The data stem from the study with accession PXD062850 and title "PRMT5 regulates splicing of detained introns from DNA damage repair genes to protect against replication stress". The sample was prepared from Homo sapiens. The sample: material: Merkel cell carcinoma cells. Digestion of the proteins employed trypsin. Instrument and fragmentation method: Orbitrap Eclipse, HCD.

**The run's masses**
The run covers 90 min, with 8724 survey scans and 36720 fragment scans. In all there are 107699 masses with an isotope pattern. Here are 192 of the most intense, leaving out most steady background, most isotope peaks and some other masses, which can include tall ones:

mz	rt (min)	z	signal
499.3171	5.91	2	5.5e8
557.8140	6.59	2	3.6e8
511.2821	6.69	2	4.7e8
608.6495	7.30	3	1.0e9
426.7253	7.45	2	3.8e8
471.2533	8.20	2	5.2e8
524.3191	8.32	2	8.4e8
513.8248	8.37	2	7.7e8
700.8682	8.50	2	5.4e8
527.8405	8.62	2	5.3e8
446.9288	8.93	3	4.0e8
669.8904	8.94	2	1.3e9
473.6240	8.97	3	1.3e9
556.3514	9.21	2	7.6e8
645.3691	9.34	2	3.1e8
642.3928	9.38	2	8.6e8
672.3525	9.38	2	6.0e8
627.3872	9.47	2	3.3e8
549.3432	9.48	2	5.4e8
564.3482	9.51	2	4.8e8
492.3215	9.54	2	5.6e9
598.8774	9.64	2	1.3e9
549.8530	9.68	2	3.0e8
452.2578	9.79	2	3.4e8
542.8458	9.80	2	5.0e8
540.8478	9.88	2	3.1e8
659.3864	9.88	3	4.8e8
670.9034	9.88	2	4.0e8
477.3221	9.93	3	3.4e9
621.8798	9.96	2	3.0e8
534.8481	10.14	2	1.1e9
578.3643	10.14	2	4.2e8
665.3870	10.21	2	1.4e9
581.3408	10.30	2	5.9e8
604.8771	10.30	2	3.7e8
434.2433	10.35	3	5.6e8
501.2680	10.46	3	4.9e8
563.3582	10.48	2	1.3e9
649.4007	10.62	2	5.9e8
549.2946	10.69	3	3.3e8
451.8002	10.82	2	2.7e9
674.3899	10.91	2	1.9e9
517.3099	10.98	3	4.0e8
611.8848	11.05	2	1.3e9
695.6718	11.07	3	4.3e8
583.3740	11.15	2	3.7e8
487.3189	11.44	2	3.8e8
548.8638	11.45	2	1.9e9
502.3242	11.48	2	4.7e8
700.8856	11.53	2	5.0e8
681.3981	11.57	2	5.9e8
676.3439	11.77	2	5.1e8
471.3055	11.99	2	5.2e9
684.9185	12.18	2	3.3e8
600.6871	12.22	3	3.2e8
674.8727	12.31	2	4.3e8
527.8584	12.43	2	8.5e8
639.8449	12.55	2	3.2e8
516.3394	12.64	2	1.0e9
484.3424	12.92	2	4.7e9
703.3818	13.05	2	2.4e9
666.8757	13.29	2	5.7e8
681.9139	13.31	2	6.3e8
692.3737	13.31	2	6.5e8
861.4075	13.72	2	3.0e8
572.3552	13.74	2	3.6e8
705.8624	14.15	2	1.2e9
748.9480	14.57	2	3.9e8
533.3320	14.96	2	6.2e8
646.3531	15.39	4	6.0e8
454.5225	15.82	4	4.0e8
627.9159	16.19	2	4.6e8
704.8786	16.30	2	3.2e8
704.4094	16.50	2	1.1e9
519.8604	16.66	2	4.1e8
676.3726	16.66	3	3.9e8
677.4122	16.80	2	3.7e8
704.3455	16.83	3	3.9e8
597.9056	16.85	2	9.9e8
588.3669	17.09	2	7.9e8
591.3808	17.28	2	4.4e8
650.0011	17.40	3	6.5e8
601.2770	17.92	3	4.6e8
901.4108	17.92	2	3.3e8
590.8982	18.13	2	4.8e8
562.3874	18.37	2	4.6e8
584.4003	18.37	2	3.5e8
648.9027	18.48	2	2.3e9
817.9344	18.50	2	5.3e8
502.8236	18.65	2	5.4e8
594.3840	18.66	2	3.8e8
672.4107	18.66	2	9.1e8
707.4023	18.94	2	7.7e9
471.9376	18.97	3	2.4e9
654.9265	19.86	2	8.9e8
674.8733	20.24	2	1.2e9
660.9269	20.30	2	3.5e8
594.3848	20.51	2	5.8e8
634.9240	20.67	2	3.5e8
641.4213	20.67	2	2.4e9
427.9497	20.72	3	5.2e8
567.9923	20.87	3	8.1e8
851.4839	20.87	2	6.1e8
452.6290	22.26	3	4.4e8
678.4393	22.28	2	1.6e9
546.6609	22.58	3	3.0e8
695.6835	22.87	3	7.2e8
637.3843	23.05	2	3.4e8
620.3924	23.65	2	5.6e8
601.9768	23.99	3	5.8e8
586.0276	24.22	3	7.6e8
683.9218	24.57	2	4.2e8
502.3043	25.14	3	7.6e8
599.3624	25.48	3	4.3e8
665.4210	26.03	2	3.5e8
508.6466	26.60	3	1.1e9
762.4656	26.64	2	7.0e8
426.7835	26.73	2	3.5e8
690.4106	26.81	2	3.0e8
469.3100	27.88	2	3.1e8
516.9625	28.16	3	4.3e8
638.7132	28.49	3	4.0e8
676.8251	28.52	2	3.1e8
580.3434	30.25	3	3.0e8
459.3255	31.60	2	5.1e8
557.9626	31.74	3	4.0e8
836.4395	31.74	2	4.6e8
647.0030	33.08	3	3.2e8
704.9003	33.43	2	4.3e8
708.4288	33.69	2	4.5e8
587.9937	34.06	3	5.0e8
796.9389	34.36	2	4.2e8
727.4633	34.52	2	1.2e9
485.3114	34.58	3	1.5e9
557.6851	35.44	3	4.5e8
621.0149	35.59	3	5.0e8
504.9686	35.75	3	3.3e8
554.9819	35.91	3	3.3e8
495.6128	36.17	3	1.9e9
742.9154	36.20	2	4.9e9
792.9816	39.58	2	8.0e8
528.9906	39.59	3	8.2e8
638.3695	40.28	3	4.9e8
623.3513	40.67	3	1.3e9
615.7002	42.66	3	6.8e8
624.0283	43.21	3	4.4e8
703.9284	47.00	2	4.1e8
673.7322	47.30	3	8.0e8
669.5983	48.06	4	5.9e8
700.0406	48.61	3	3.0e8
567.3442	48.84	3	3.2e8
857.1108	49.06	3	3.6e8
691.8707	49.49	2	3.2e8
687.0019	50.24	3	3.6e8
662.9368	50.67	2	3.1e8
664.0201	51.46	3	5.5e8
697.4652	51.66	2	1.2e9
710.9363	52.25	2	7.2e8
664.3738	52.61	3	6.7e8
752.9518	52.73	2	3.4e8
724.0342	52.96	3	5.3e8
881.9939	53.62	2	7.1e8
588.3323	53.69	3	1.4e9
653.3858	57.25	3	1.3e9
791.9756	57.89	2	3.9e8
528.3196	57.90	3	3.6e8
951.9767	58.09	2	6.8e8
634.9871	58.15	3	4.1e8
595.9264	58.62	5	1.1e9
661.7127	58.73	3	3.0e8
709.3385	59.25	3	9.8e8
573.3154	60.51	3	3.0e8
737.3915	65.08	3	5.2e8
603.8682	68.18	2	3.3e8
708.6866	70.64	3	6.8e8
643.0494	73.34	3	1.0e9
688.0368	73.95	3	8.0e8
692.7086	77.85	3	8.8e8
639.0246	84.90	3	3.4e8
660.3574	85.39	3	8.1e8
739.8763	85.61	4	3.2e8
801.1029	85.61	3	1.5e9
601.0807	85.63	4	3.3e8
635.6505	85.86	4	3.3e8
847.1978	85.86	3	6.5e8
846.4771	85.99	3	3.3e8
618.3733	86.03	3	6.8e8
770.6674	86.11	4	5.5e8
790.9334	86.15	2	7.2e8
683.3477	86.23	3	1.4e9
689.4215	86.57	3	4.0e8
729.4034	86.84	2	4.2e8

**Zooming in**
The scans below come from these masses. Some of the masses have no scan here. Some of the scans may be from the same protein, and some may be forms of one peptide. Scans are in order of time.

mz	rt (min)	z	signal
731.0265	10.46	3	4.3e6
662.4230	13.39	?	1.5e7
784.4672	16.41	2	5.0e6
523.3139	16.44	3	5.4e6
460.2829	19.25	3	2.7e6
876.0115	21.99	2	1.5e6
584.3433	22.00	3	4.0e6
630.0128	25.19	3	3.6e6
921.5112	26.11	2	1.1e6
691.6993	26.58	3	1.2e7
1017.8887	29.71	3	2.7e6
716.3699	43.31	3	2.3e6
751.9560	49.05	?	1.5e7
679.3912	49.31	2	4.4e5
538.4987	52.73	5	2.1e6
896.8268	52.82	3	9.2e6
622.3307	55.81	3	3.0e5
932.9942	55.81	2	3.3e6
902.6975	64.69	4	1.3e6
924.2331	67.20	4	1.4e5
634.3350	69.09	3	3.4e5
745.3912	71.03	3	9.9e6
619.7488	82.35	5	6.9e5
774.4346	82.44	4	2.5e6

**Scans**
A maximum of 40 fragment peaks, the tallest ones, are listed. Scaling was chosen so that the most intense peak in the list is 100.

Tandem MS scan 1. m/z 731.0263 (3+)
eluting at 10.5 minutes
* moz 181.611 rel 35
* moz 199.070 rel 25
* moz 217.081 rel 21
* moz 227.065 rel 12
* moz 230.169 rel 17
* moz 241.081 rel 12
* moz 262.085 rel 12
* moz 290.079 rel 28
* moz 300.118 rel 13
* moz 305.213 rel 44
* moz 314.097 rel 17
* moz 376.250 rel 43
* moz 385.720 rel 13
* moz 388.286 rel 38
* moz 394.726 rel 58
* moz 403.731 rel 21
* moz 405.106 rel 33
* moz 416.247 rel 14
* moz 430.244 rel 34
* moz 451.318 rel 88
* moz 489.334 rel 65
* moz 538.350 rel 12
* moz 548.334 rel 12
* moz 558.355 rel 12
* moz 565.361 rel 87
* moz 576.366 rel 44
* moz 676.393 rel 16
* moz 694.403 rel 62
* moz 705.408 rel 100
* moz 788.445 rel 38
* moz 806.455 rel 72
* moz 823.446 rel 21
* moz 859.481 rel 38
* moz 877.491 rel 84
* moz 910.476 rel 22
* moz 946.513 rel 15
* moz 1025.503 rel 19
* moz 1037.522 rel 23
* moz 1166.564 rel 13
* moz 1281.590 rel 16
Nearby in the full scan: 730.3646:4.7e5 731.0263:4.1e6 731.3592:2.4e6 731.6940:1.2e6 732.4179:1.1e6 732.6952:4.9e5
Assigned peaks:
451.318 y1 +K[+304.2071]
565.361 y2 +N
694.403 y3 +E
823.446 y4 +E
910.476 y5 +S
1025.503 y6 +D
376.250 b1 +[+304.2071]-A
489.334 b2 +L
576.366 b3 +S
705.408 b4 +E
806.455 b5 +T
877.491 b6 +A
1037.522 b7 +C[+57.0215]
1166.564 b8 +E
1281.590 b9 +D
548.334 y2-NH3
676.393 y3-H2O
558.355 b3-H2O
788.445 b5-H2O
859.481 b6-H2O
199.070 int(SE-H2O)
217.081 int(SE)
262.085 int(C[+57.0215]E-CO)
290.079 int(C[+57.0215]E)
405.106 int(C[+57.0215]ED)
305.213 cleaved tag
Best match: [+304.2071]-ALSETAC[+57.0215]EDSEENK[+304.2071] (prob. 0.99)
From: Volume-regulated anion channel subunit LRRC8D (LRRC8D, Q7L1W4)

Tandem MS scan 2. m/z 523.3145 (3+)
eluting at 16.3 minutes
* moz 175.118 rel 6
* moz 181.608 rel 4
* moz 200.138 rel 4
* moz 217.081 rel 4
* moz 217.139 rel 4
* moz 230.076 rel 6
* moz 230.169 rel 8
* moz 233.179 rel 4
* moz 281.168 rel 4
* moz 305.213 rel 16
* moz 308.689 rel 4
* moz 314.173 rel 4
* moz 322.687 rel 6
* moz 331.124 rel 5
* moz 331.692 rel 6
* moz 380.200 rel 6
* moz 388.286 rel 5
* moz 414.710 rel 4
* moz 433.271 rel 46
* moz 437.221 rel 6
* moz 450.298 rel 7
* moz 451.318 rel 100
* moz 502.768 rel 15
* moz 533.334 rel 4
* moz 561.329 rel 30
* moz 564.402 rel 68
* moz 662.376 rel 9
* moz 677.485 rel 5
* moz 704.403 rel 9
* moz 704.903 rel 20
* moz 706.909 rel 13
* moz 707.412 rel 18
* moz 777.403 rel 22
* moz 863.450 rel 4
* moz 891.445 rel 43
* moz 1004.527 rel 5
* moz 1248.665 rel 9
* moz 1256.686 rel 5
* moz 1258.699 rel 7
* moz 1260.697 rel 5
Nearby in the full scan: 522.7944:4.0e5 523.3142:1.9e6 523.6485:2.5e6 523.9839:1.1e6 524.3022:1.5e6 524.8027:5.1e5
Assigned peaks:
451.318 y1 +K[+304.2071]
564.402 y2 +L
677.485 y3 +L
433.271 b1 +[+304.2071]-Q
561.329 b2 +Q
662.376 b3 +T
777.403 b4 +D
891.445 b5 +N
1004.527 b6 +L
533.334 a2
863.450 a5
217.081 int(TD)
230.076 int(DN)
331.124 int(TDN)
305.213 cleaved tag
Best match: [+304.2071]-QQTDNLLK[+304.2071] (prob. 0.99)
From: Guanine nucleotide exchange factor VAV2 (VAV2, P52735)

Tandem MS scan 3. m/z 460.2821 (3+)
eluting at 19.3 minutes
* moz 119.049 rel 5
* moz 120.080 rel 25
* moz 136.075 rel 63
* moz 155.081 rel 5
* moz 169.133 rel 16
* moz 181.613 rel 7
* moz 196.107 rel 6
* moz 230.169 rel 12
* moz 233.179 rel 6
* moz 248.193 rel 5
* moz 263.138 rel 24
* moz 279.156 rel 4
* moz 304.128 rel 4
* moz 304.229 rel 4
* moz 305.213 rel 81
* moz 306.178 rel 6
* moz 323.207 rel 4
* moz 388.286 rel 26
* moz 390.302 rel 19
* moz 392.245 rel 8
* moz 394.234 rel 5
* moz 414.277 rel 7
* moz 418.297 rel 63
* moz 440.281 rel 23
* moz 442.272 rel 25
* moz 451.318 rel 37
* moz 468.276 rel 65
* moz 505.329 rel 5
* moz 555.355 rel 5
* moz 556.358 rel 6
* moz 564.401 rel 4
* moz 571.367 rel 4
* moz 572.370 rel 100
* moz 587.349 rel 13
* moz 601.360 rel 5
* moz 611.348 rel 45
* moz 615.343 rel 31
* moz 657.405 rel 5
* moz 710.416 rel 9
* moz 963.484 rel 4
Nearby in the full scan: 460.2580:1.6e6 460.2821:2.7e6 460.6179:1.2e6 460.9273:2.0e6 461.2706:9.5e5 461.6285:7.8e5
Assigned peaks:
451.318 y1 +K[+304.2071]
611.348 y2 +C[+57.0215]
306.178 y2²⁺
710.416 y3 +V
418.297 b1 +[+304.2071]-I
572.370 b3 +PG
390.302 a1
305.213 cleaved tag
Best match: [+304.2071]-IPGPVC[+57.0215]K[+304.2071] (prob. 0.99)
From: Ribosome biogenesis protein BRX1 homolog (BRIX1, Q8TDN6)

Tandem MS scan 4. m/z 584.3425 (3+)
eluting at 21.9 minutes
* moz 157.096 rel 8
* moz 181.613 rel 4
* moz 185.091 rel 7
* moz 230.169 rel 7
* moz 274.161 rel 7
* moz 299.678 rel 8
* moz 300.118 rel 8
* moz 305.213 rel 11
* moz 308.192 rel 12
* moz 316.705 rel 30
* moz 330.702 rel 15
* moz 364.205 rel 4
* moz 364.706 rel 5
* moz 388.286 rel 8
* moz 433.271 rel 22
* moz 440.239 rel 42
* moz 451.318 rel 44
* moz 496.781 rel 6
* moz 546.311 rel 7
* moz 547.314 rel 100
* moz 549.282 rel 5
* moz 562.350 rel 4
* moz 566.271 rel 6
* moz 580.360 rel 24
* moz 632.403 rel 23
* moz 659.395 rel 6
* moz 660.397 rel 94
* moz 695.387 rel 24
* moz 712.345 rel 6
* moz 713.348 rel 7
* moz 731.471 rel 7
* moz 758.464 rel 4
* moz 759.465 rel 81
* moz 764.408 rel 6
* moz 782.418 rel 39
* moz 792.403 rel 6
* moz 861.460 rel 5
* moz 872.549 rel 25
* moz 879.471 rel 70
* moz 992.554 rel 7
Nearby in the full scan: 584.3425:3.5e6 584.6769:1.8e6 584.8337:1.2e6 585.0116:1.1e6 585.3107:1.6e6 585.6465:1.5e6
Assigned peaks:
451.318 y1 +K[+304.2071]
580.360 y2 +E
695.387 y3 +D
782.418 y4 +S
879.471 y5 +P
440.239 y5²⁺
992.554 y6 +L
496.781 y6²⁺
546.311 y7²⁺ +V
433.271 b1 +[+304.2071]-Q
547.314 b2 +N
660.397 b3 +I
759.465 b4 +V
872.549 b5 +L
562.350 y2-H2O
764.408 y4-H2O
861.460 y5-H2O
632.403 a3
731.471 a4
157.096 int(PS-CO)
185.091 int(PS)
300.118 int(PSD)
305.213 cleaved tag
Best match: [+304.2071]-QNIVLPSDEK[+304.2071] (prob. 0.99)
From: OTU domain-containing protein 4 (OTUD4, Q01804)

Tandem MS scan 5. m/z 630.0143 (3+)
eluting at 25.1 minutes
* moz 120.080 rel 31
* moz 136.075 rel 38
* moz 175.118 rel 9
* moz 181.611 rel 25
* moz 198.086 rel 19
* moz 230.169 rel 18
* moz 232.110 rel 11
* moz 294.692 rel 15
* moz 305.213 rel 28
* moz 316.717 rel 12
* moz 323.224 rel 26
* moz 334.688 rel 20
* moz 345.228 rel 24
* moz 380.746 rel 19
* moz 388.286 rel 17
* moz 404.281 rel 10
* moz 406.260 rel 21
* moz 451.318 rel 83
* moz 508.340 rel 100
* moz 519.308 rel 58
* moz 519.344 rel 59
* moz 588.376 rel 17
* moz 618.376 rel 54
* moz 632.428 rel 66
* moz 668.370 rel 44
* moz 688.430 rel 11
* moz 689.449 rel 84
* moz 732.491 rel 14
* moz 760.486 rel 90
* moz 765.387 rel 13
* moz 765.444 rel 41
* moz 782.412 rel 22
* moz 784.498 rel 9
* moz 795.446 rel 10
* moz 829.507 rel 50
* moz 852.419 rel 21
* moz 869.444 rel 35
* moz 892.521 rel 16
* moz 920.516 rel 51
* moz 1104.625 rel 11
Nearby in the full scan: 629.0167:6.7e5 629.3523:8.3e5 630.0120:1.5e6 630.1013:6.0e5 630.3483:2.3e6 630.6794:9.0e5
Assigned peaks:
451.318 y1 +K[+304.2071]
508.340 y2 +G
668.370 y3 +C[+57.0215]
334.688 y3²⁺
782.412 y4 +N
869.444 y5 +S
406.260 b1 +[+304.2071]-T
519.344 b2 +L
632.428 b3 +L
689.449 b4 +G
760.486 b5 +A
920.516 b6 +C[+57.0215]
765.387 y4-NH3
852.419 y5-NH3
732.491 a5
892.521 a6
305.213 cleaved tag
Best match: [+304.2071]-TLLGAC[+57.0215]VSNC[+57.0215]GK[+304.2071] (prob. 0.99)
From: Signal transducing adapter molecule 1 (STAM, Q92783)

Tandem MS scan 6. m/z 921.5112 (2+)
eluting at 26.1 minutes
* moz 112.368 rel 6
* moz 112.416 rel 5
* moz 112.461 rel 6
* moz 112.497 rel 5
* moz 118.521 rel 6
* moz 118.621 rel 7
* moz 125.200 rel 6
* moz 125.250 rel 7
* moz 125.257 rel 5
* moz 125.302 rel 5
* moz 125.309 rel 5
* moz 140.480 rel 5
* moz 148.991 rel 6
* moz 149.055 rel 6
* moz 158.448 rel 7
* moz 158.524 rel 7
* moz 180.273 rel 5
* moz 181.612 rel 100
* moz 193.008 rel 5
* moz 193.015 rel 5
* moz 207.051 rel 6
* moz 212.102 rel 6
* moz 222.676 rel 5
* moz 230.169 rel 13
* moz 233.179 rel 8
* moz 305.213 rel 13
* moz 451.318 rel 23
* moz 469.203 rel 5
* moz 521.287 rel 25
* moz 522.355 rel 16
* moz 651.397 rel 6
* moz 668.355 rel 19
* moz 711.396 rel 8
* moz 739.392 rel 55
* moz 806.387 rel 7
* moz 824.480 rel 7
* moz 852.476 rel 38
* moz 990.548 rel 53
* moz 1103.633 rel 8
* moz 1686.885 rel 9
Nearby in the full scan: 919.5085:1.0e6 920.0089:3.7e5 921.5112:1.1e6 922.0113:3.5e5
Assigned peaks:
451.318 y1 +K[+304.2071]
522.355 y2 +A
651.397 y3 +E
990.548 y6 +PNQ
1103.633 y7 +L
521.287 b2 +[+304.2071]-TD
668.355 b3 +F
739.392 b4 +A
852.476 b5 +L
711.396 a4
824.480 a5
212.102 int(PN)
469.203 int(PNQE)
305.213 cleaved tag
Best match: [+304.2071]-TDFALPNQEAK[+304.2071] (prob. 0.99)
From: Volume-regulated anion channel subunit LRRC8D (LRRC8D, Q7L1W4)

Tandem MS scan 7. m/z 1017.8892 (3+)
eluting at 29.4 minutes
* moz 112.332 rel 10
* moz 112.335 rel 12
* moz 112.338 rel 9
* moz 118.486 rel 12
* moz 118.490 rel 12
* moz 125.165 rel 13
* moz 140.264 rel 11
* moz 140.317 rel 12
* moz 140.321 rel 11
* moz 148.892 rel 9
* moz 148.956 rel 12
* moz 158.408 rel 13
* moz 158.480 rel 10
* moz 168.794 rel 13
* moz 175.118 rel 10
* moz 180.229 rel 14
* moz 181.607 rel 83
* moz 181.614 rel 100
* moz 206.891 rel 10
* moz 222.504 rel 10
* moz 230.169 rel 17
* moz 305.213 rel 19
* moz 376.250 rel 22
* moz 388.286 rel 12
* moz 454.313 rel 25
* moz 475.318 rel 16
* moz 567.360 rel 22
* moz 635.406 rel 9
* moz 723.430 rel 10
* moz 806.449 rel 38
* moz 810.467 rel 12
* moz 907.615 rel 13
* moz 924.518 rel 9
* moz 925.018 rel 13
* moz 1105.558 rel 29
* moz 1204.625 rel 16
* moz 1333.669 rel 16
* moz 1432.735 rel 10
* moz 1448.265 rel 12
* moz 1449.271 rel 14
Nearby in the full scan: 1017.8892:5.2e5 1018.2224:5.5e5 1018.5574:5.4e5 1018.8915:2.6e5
Assigned peaks:
175.118 y1 +R
806.449 y6
1105.558 y9 +SPD
1204.625 y10 +V
1333.669 y11 +E
1432.735 y12 +V
376.250 b1 +[+304.2071]-A
475.318 b2 +V
907.615 b3 +K[+304.2071]
454.313 b3²⁺
567.360 b5²⁺ +PE
723.430 b8²⁺ +PTN
810.467 b10²⁺ +SS
924.518 b12²⁺ +VE
305.213 cleaved tag
925.018 b12²⁺ isotope
Best match: [+304.2071]-AVK[+304.2071]PEPTNSSVEVSPDIYQQVR (prob. 0.99)
From: DNA-binding protein SATB2 (SATB2, Q9UPW6)

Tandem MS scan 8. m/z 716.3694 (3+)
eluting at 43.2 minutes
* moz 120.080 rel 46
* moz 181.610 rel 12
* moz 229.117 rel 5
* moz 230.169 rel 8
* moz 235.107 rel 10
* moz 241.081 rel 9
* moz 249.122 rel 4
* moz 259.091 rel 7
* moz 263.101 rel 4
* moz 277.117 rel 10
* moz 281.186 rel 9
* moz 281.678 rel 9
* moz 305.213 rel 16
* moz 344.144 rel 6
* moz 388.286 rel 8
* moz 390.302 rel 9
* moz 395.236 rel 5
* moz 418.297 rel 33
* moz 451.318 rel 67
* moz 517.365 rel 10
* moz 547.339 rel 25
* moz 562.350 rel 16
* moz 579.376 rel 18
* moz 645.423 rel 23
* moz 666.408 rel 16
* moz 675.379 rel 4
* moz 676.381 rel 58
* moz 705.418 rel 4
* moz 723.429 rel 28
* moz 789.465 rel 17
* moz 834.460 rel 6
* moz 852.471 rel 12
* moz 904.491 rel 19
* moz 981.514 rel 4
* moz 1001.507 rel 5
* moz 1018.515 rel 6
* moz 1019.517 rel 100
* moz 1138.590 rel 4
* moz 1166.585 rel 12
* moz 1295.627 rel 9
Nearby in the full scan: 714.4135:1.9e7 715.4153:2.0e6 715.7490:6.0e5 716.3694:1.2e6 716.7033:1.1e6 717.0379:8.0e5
Assigned peaks:
451.318 y1 +K[+304.2071]
579.376 y2 +Q
666.408 y3 +S
723.429 y4 +G
852.471 y5 +E
981.514 y6 +E
418.297 b1 +[+304.2071]-L
547.339 b2 +E
676.381 b3 +E
789.465 b4 +L
904.491 b5 +D
1019.517 b6 +D
1166.585 b7 +F
1295.627 b8 +E
562.350 y2-NH3
281.678 y2-NH3²⁺
705.418 y4-H2O
834.460 y5-H2O
1001.507 b6-H2O
390.302 a1
1138.590 a7
229.117 int(LD)
235.107 int(DF-CO)
241.081 int(EE-H2O)
249.122 int(FE-CO)
259.091 int(EE)
263.101 int(DF)
277.117 int(FE)
344.144 int(LDD)
120.080 Imm-F
305.213 cleaved tag
Best match: [+304.2071]-LEELDDFEEGSQK[+304.2071] (prob. 0.99)
From: VPS35 endosomal protein-sorting factor-like (VPS35L, Q7Z3J2)

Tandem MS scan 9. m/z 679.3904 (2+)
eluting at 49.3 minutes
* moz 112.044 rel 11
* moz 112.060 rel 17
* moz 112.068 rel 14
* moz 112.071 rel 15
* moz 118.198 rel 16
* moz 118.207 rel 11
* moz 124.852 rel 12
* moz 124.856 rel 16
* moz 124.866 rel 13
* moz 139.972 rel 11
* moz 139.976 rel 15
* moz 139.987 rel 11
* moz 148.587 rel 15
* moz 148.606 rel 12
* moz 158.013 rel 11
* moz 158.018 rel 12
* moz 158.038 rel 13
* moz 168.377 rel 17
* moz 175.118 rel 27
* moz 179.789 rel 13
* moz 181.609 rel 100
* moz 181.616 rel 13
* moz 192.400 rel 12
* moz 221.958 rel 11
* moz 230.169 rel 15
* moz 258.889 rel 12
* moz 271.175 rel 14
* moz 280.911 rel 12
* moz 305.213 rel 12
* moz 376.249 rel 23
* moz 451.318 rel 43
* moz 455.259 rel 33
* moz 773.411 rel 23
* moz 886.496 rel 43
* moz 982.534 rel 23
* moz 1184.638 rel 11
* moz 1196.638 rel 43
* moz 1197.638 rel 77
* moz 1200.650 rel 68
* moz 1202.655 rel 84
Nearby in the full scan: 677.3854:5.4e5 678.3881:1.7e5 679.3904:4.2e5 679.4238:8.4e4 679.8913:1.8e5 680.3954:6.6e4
Assigned peaks:
175.118 y1 +R
982.534 y8
376.249 b1 +[+304.2071]-A
773.411 b4 +FSY
886.496 b5 +L
271.175 y2-NH3
455.259 y4-NH3
305.213 cleaved tag
Best match: [+304.2071]-AFSYLPSLR (prob. 0.98)
From: Zinc finger protein 136 (ZNF136, P52737)

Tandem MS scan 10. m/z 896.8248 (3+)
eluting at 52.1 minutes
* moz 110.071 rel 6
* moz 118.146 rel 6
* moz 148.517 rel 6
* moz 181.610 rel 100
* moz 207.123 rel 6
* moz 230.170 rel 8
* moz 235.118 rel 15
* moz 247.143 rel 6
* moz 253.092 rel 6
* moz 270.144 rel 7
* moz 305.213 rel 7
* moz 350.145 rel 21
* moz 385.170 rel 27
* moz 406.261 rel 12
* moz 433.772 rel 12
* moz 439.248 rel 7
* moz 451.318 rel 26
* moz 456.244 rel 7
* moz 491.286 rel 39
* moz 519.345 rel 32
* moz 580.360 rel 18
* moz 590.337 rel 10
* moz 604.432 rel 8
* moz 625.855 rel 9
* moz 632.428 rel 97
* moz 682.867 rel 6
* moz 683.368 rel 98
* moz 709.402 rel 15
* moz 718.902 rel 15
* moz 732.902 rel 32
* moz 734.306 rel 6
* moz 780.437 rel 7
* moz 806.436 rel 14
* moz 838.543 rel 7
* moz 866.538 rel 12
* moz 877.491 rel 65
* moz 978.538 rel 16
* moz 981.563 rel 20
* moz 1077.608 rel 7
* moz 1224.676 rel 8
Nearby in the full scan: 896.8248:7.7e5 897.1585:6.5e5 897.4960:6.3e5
Assigned peaks:
451.318 y1 +K[+304.2071]
580.360 y2 +E
709.402 y3 +E
780.437 y4 +A
877.491 y5 +P
439.248 y5²⁺
978.538 y6 +T
1077.608 y7 +V
1224.676 y8 +F
406.261 b1 +[+304.2071]-T
519.345 b2 +L
632.428 b3 +L
866.538 b5 +PH
433.772 b5²⁺
981.563 b6 +D
491.286 b6²⁺
590.337 b8²⁺ +PT
625.855 b9²⁺ +A
683.368 b10²⁺ +D
732.902 b11²⁺ +V
806.436 b12²⁺ +F
604.432 a3
838.543 a5
207.123 int(PH-CO)
235.118 int(PH)
247.143 int(VF)
253.092 int(HD)
270.144 int(PTA)
350.145 int(PHD)
385.170 int(DPTA)
110.071 Imm-H
305.213 cleaved tag
Best match: [+304.2071]-TLLPHDPTADVFVTPAEEK[+304.2071] (prob. 0.99)
From: Ribosome biogenesis protein BRX1 homolog (BRIX1, Q8TDN6)

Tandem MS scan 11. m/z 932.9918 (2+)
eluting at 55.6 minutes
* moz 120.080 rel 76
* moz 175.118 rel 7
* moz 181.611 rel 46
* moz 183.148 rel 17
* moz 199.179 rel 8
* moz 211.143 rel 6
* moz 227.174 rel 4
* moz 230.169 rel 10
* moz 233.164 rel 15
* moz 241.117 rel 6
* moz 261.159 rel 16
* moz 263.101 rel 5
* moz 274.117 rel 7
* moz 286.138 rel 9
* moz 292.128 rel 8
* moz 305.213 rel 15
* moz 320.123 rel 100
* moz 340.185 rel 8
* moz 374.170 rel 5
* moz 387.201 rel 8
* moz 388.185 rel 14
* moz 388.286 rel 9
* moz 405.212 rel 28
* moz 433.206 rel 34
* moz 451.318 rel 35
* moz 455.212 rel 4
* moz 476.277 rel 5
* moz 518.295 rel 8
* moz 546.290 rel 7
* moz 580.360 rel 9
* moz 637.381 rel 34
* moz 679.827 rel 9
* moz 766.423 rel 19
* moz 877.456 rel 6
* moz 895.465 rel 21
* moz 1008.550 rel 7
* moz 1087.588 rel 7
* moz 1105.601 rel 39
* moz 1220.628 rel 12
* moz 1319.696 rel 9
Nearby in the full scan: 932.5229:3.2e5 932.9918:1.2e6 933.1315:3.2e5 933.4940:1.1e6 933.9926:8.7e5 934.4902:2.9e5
Assigned peaks:
451.318 y1 +K[+304.2071]
580.360 y2 +E
637.381 y3 +G
766.423 y4 +E
895.465 y5 +E
1008.550 y6 +I
1105.601 y7 +P
1220.628 y8 +D
1319.696 y9 +V
320.123 b3 +GDF
433.206 b4 +L
546.290 b5 +I
877.456 y5-H2O
1087.588 y7-H2O
292.128 a3
405.212 a4
518.295 a5
183.148 int(PI-CO)
199.179 int(LI-CO)
211.143 int(PI)
227.174 int(LI)
233.164 int(FL-CO)
261.159 int(FL)
263.101 int(DF)
340.185 int(PIE)
455.212 int(DPIE)
120.080 Imm-F
305.213 cleaved tag
Best match: GDFLIVDPIEEGEK[+304.2071] (prob. 0.99)
From: Probable RNA-binding protein EIF1AD (EIF1AD, Q8N9N8)

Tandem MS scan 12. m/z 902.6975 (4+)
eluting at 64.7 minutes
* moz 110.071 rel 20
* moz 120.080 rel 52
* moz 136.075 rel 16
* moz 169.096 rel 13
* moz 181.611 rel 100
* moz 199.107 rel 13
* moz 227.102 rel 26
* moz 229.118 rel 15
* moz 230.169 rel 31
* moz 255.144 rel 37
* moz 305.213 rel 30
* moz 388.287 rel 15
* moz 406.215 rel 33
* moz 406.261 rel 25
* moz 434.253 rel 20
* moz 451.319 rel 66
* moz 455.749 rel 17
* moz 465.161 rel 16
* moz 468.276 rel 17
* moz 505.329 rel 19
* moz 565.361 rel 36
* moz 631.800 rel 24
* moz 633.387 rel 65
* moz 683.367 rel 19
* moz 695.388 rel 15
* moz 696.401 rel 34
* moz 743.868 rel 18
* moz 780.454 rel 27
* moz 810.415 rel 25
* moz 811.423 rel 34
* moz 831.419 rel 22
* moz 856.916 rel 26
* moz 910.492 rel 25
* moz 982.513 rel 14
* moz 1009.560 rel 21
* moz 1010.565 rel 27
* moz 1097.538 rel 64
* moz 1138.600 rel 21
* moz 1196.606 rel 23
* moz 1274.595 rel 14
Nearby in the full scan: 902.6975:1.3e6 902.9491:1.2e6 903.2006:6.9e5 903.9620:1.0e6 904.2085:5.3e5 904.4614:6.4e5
Assigned peaks:
451.319 y1 +K[+304.2071]
695.388 y3 +ED
810.415 y4 +D
743.868 y10²⁺
856.916 y12²⁺ +PE
406.261 b1 +[+304.2071]-T
505.329 b2 +V
633.387 b3 +Q
780.454 b4 +F
982.513 b6 +SD
1097.538 b7 +D
1196.606 b8 +V
465.161 int(FSDD)
120.080 Imm-F
305.213 cleaved tag
Best match: [+304.2071]-TVQFSDDVQVETIEPEPEPAFIDEDK[+304.2071] and a sodium ion in place of a proton (+21.982 Da), position not fixed by the fragments (prob. 0.40) / other (prob. 0.60)
From: Signal transducing adapter molecule 1 (STAM, Q92783), if the peptide is right

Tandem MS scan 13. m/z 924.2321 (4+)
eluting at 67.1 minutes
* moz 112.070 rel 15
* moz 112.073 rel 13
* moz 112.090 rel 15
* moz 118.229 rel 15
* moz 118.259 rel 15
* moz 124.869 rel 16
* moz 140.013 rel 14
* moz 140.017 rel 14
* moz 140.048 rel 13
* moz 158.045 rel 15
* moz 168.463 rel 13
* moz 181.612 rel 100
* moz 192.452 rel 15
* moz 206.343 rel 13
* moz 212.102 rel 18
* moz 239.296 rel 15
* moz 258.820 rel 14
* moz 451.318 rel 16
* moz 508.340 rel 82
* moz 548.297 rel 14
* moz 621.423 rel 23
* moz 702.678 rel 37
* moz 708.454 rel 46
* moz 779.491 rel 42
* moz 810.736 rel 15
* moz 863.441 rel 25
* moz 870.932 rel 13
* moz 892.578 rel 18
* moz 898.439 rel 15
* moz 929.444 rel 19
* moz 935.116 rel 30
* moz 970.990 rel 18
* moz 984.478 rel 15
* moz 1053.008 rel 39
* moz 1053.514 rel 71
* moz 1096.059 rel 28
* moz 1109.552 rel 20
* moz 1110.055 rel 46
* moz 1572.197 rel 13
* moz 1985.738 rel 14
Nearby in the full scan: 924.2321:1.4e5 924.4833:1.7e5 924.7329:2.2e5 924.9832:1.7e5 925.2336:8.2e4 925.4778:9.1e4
Assigned peaks:
451.318 y1 +K[+304.2071]
508.340 y2 +G
621.423 y3 +L
708.454 y4 +S
779.491 y5 +A
892.578 y6 +L
548.297 b2 +[+304.2071]-EN
863.441 b5 +LSD
984.478 b14²⁺
1053.008 b15²⁺ +H
1109.552 b16²⁺ +L
1053.514 b15²⁺ isotope
1110.055 b16²⁺ isotope
Best match: [+304.2071]-ENLSDYC[+57.0215]VLGQRPMHLPNMNQLASLGK[+304.2071] (prob. 0.90)
From: DNA-binding protein SATB2 (SATB2, Q9UPW6)

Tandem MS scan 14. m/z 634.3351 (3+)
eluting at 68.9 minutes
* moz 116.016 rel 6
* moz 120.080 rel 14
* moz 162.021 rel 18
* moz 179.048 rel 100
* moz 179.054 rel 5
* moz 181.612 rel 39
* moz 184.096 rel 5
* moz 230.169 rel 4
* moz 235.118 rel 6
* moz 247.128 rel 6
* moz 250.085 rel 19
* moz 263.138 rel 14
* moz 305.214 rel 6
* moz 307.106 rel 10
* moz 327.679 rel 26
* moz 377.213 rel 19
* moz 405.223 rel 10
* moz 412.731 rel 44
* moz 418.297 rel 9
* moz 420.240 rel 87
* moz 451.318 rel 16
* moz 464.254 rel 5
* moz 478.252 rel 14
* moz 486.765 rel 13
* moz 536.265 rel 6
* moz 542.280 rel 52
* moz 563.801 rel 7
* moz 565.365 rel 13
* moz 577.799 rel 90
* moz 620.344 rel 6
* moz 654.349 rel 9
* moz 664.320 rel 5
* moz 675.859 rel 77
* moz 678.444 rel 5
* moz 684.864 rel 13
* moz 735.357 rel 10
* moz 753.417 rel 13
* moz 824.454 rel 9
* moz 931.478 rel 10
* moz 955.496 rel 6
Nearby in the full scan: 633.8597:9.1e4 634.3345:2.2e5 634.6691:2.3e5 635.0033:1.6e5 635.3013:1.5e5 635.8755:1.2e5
Assigned peaks:
179.048 y1 +C[+57.0215]
250.085 y2 +A
307.106 y3 +G
420.240 b1 +[+304.2071]-D
654.349 b3 +PH
327.679 b3²⁺
753.417 b4 +V
377.213 b4²⁺
824.454 b5 +A
412.731 b5²⁺
955.496 b6 +M
478.252 b6²⁺
542.280 b7²⁺ +Q
577.799 b8²⁺ +A
684.864 b10²⁺ +LT
675.859 b10-H2O²⁺
235.118 int(PH)
405.223 int(PHVA)
536.265 int(PHVAM)
664.320 int(PHVAMQ)
305.214 cleaved tag
Best match: [+304.2071]-DPHVAMQALTLLGAC[+57.0215] (prob. 0.99)
From: Signal transducing adapter molecule 1 (STAM, Q92783)

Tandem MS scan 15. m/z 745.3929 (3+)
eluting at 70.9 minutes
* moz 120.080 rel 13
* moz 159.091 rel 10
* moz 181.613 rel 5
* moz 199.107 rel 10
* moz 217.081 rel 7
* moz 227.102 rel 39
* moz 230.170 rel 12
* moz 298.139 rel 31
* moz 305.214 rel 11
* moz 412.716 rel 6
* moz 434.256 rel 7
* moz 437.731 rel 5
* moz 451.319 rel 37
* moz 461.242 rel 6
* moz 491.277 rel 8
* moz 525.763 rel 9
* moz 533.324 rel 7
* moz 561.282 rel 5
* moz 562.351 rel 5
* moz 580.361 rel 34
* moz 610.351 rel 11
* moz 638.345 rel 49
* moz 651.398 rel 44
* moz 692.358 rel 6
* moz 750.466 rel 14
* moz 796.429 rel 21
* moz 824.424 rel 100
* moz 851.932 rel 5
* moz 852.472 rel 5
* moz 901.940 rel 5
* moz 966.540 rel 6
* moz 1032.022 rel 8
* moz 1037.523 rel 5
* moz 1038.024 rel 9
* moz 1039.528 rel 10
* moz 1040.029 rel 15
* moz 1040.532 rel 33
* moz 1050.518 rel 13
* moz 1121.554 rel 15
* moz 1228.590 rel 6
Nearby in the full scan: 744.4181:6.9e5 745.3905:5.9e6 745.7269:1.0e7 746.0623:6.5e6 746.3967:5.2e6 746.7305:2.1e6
Assigned peaks:
451.319 y1 +K[+304.2071]
580.361 y2 +E
651.398 y3 +A
750.466 y4 +V
966.540 y6 +SE
434.256 b1 +[+304.2071]-E
491.277 b2 +G
638.345 b3 +F
824.424 b4 +W
1050.518 b6 +PE
1121.554 b7 +A
562.351 y2-H2O
610.351 a3
796.429 a4
199.107 int(PE-CO)
217.081 int(SE)
227.102 int(PE)
298.139 int(PEA)
120.080 Imm-F
159.091 Imm-W
305.214 cleaved tag
Best match: [+304.2071]-EGFWPEAFSEVAEK[+304.2071] (prob. 0.99)
From: Probable RNA-binding protein EIF1AD (EIF1AD, Q8N9N8)

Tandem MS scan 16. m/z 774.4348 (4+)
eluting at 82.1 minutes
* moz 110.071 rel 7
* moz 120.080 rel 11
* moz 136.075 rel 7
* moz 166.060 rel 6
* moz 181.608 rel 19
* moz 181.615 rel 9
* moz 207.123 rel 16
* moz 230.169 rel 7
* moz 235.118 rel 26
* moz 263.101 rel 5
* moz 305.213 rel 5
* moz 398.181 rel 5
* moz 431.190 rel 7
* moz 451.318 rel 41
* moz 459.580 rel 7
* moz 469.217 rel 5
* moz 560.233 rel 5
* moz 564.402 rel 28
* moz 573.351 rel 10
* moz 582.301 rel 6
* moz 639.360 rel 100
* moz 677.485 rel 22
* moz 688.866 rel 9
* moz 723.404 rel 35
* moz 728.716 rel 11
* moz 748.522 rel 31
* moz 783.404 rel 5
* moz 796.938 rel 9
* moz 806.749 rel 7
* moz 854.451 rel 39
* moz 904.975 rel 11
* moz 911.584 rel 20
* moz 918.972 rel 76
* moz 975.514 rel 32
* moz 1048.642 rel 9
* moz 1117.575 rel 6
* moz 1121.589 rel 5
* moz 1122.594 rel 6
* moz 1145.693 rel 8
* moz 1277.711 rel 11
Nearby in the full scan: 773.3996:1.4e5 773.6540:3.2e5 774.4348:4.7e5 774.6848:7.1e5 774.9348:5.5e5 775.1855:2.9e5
Assigned peaks:
451.318 y1 +K[+304.2071]
564.402 y2 +L
677.485 y3 +L
748.522 y4 +A
911.584 y5 +Y
1048.642 y6 +H
1145.693 y7 +P
573.351 y7²⁺
1277.711 b9
639.360 b9²⁺
723.404 b11²⁺ +PA
796.938 b12²⁺ +F
854.451 b13²⁺ +D
918.972 b14²⁺ +E
975.514 b15²⁺ +L
728.716 b17³⁺ +PH
806.749 b19³⁺ +YA
207.123 int(PH-CO)
235.118 int(PH)
263.101 int(FD)
398.181 int(PHY)
431.190 int(FDPA)
469.217 int(PHYA)
560.233 int(PAFDE)
582.301 int(PHYAL)
110.071 Imm-H
120.080 Imm-F
136.075 Imm-Y
305.213 cleaved tag
Best match: [+304.2071]-GSRPLLSFDPAFDELPHYALLK[+304.2071] (prob. 0.99)
From: Ribosome biogenesis protein BRX1 homolog (BRIX1, Q8TDN6)

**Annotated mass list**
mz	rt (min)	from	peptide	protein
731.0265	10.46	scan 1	[+304.2071]-ALSETAC[+57.0215]EDSEENK[+304.2071]	LRRC8D
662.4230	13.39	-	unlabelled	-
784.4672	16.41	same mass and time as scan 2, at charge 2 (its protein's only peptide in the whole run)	[+304.2071]-QQTDNLLK[+304.2071]	VAV2 (rests on one peptide)
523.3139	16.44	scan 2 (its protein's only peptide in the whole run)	[+304.2071]-QQTDNLLK[+304.2071]	VAV2 (rests on one peptide)
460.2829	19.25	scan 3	[+304.2071]-IPGPVC[+57.0215]K[+304.2071]	BRIX1
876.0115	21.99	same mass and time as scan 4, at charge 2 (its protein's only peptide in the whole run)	[+304.2071]-QNIVLPSDEK[+304.2071]	OTUD4 (rests on one peptide)
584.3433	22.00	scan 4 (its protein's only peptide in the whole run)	[+304.2071]-QNIVLPSDEK[+304.2071]	OTUD4 (rests on one peptide)
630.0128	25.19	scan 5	[+304.2071]-TLLGAC[+57.0215]VSNC[+57.0215]GK[+304.2071]	STAM
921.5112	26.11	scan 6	[+304.2071]-TDFALPNQEAK[+304.2071]	LRRC8D
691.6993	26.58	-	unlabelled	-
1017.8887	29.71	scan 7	[+304.2071]-AVK[+304.2071]PEPTNSSVEVSPDIYQQVR	SATB2
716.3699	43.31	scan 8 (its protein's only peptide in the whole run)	[+304.2071]-LEELDDFEEGSQK[+304.2071]	VPS35L (rests on one peptide)
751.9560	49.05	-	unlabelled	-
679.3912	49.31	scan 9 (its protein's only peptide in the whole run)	[+304.2071]-AFSYLPSLR	ZNF136 (rests on one peptide)
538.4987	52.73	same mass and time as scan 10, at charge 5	[+304.2071]-TLLPHDPTADVFVTPAEEK[+304.2071]	BRIX1
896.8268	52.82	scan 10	[+304.2071]-TLLPHDPTADVFVTPAEEK[+304.2071]	BRIX1
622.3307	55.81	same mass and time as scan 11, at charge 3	GDFLIVDPIEEGEK[+304.2071]	EIF1AD
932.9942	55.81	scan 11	GDFLIVDPIEEGEK[+304.2071]	EIF1AD
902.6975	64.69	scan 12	[+304.2071]-TVQFSDDVQVETIEPEPEPAFIDEDK[+304.2071], carrying a sodium ion in place of a proton (+21.982 Da) at an undetermined site (only a guess)	STAM, if the peptide is right
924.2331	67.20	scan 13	[+304.2071]-ENLSDYC[+57.0215]VLGQRPMHLPNMNQLASLGK[+304.2071]	SATB2
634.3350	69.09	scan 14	[+304.2071]-DPHVAMQALTLLGAC[+57.0215]	STAM
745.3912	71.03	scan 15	[+304.2071]-EGFWPEAFSEVAEK[+304.2071]	EIF1AD
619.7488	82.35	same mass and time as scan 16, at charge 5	[+304.2071]-GSRPLLSFDPAFDELPHYALLK[+304.2071]	BRIX1
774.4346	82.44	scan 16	[+304.2071]-GSRPLLSFDPAFDELPHYALLK[+304.2071]	BRIX1

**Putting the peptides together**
- Scans 1 and 6: 2 peptides of Volume-regulated anion channel subunit LRRC8D (LRRC8D, Q7L1W4). These scans cover residues 118-128 and 212-225 of its 858 residues.
- Scans 3, 10 and 16: 3 peptides of Ribosome biogenesis protein BRX1 homolog (BRIX1, Q8TDN6). These scans cover residues 47-53, 161-182 and 296-314 of its 353 residues.
- Scans 5 and 14: 2 peptides of Signal transducing adapter molecule 1 (STAM, Q92783). These scans cover residues 58-78 of its 540 residues. Scan 12 may belong here too.
- Scans 7 and 13: 2 peptides of DNA-binding protein SATB2 (SATB2, Q9UPW6). These scans cover residues 240-266 and 348-369 of its 733 residues.
- Scans 11 and 15: 2 peptides of Probable RNA-binding protein EIF1AD (EIF1AD, Q8N9N8). These scans cover residues 66-79 and 99-112 of its 165 residues.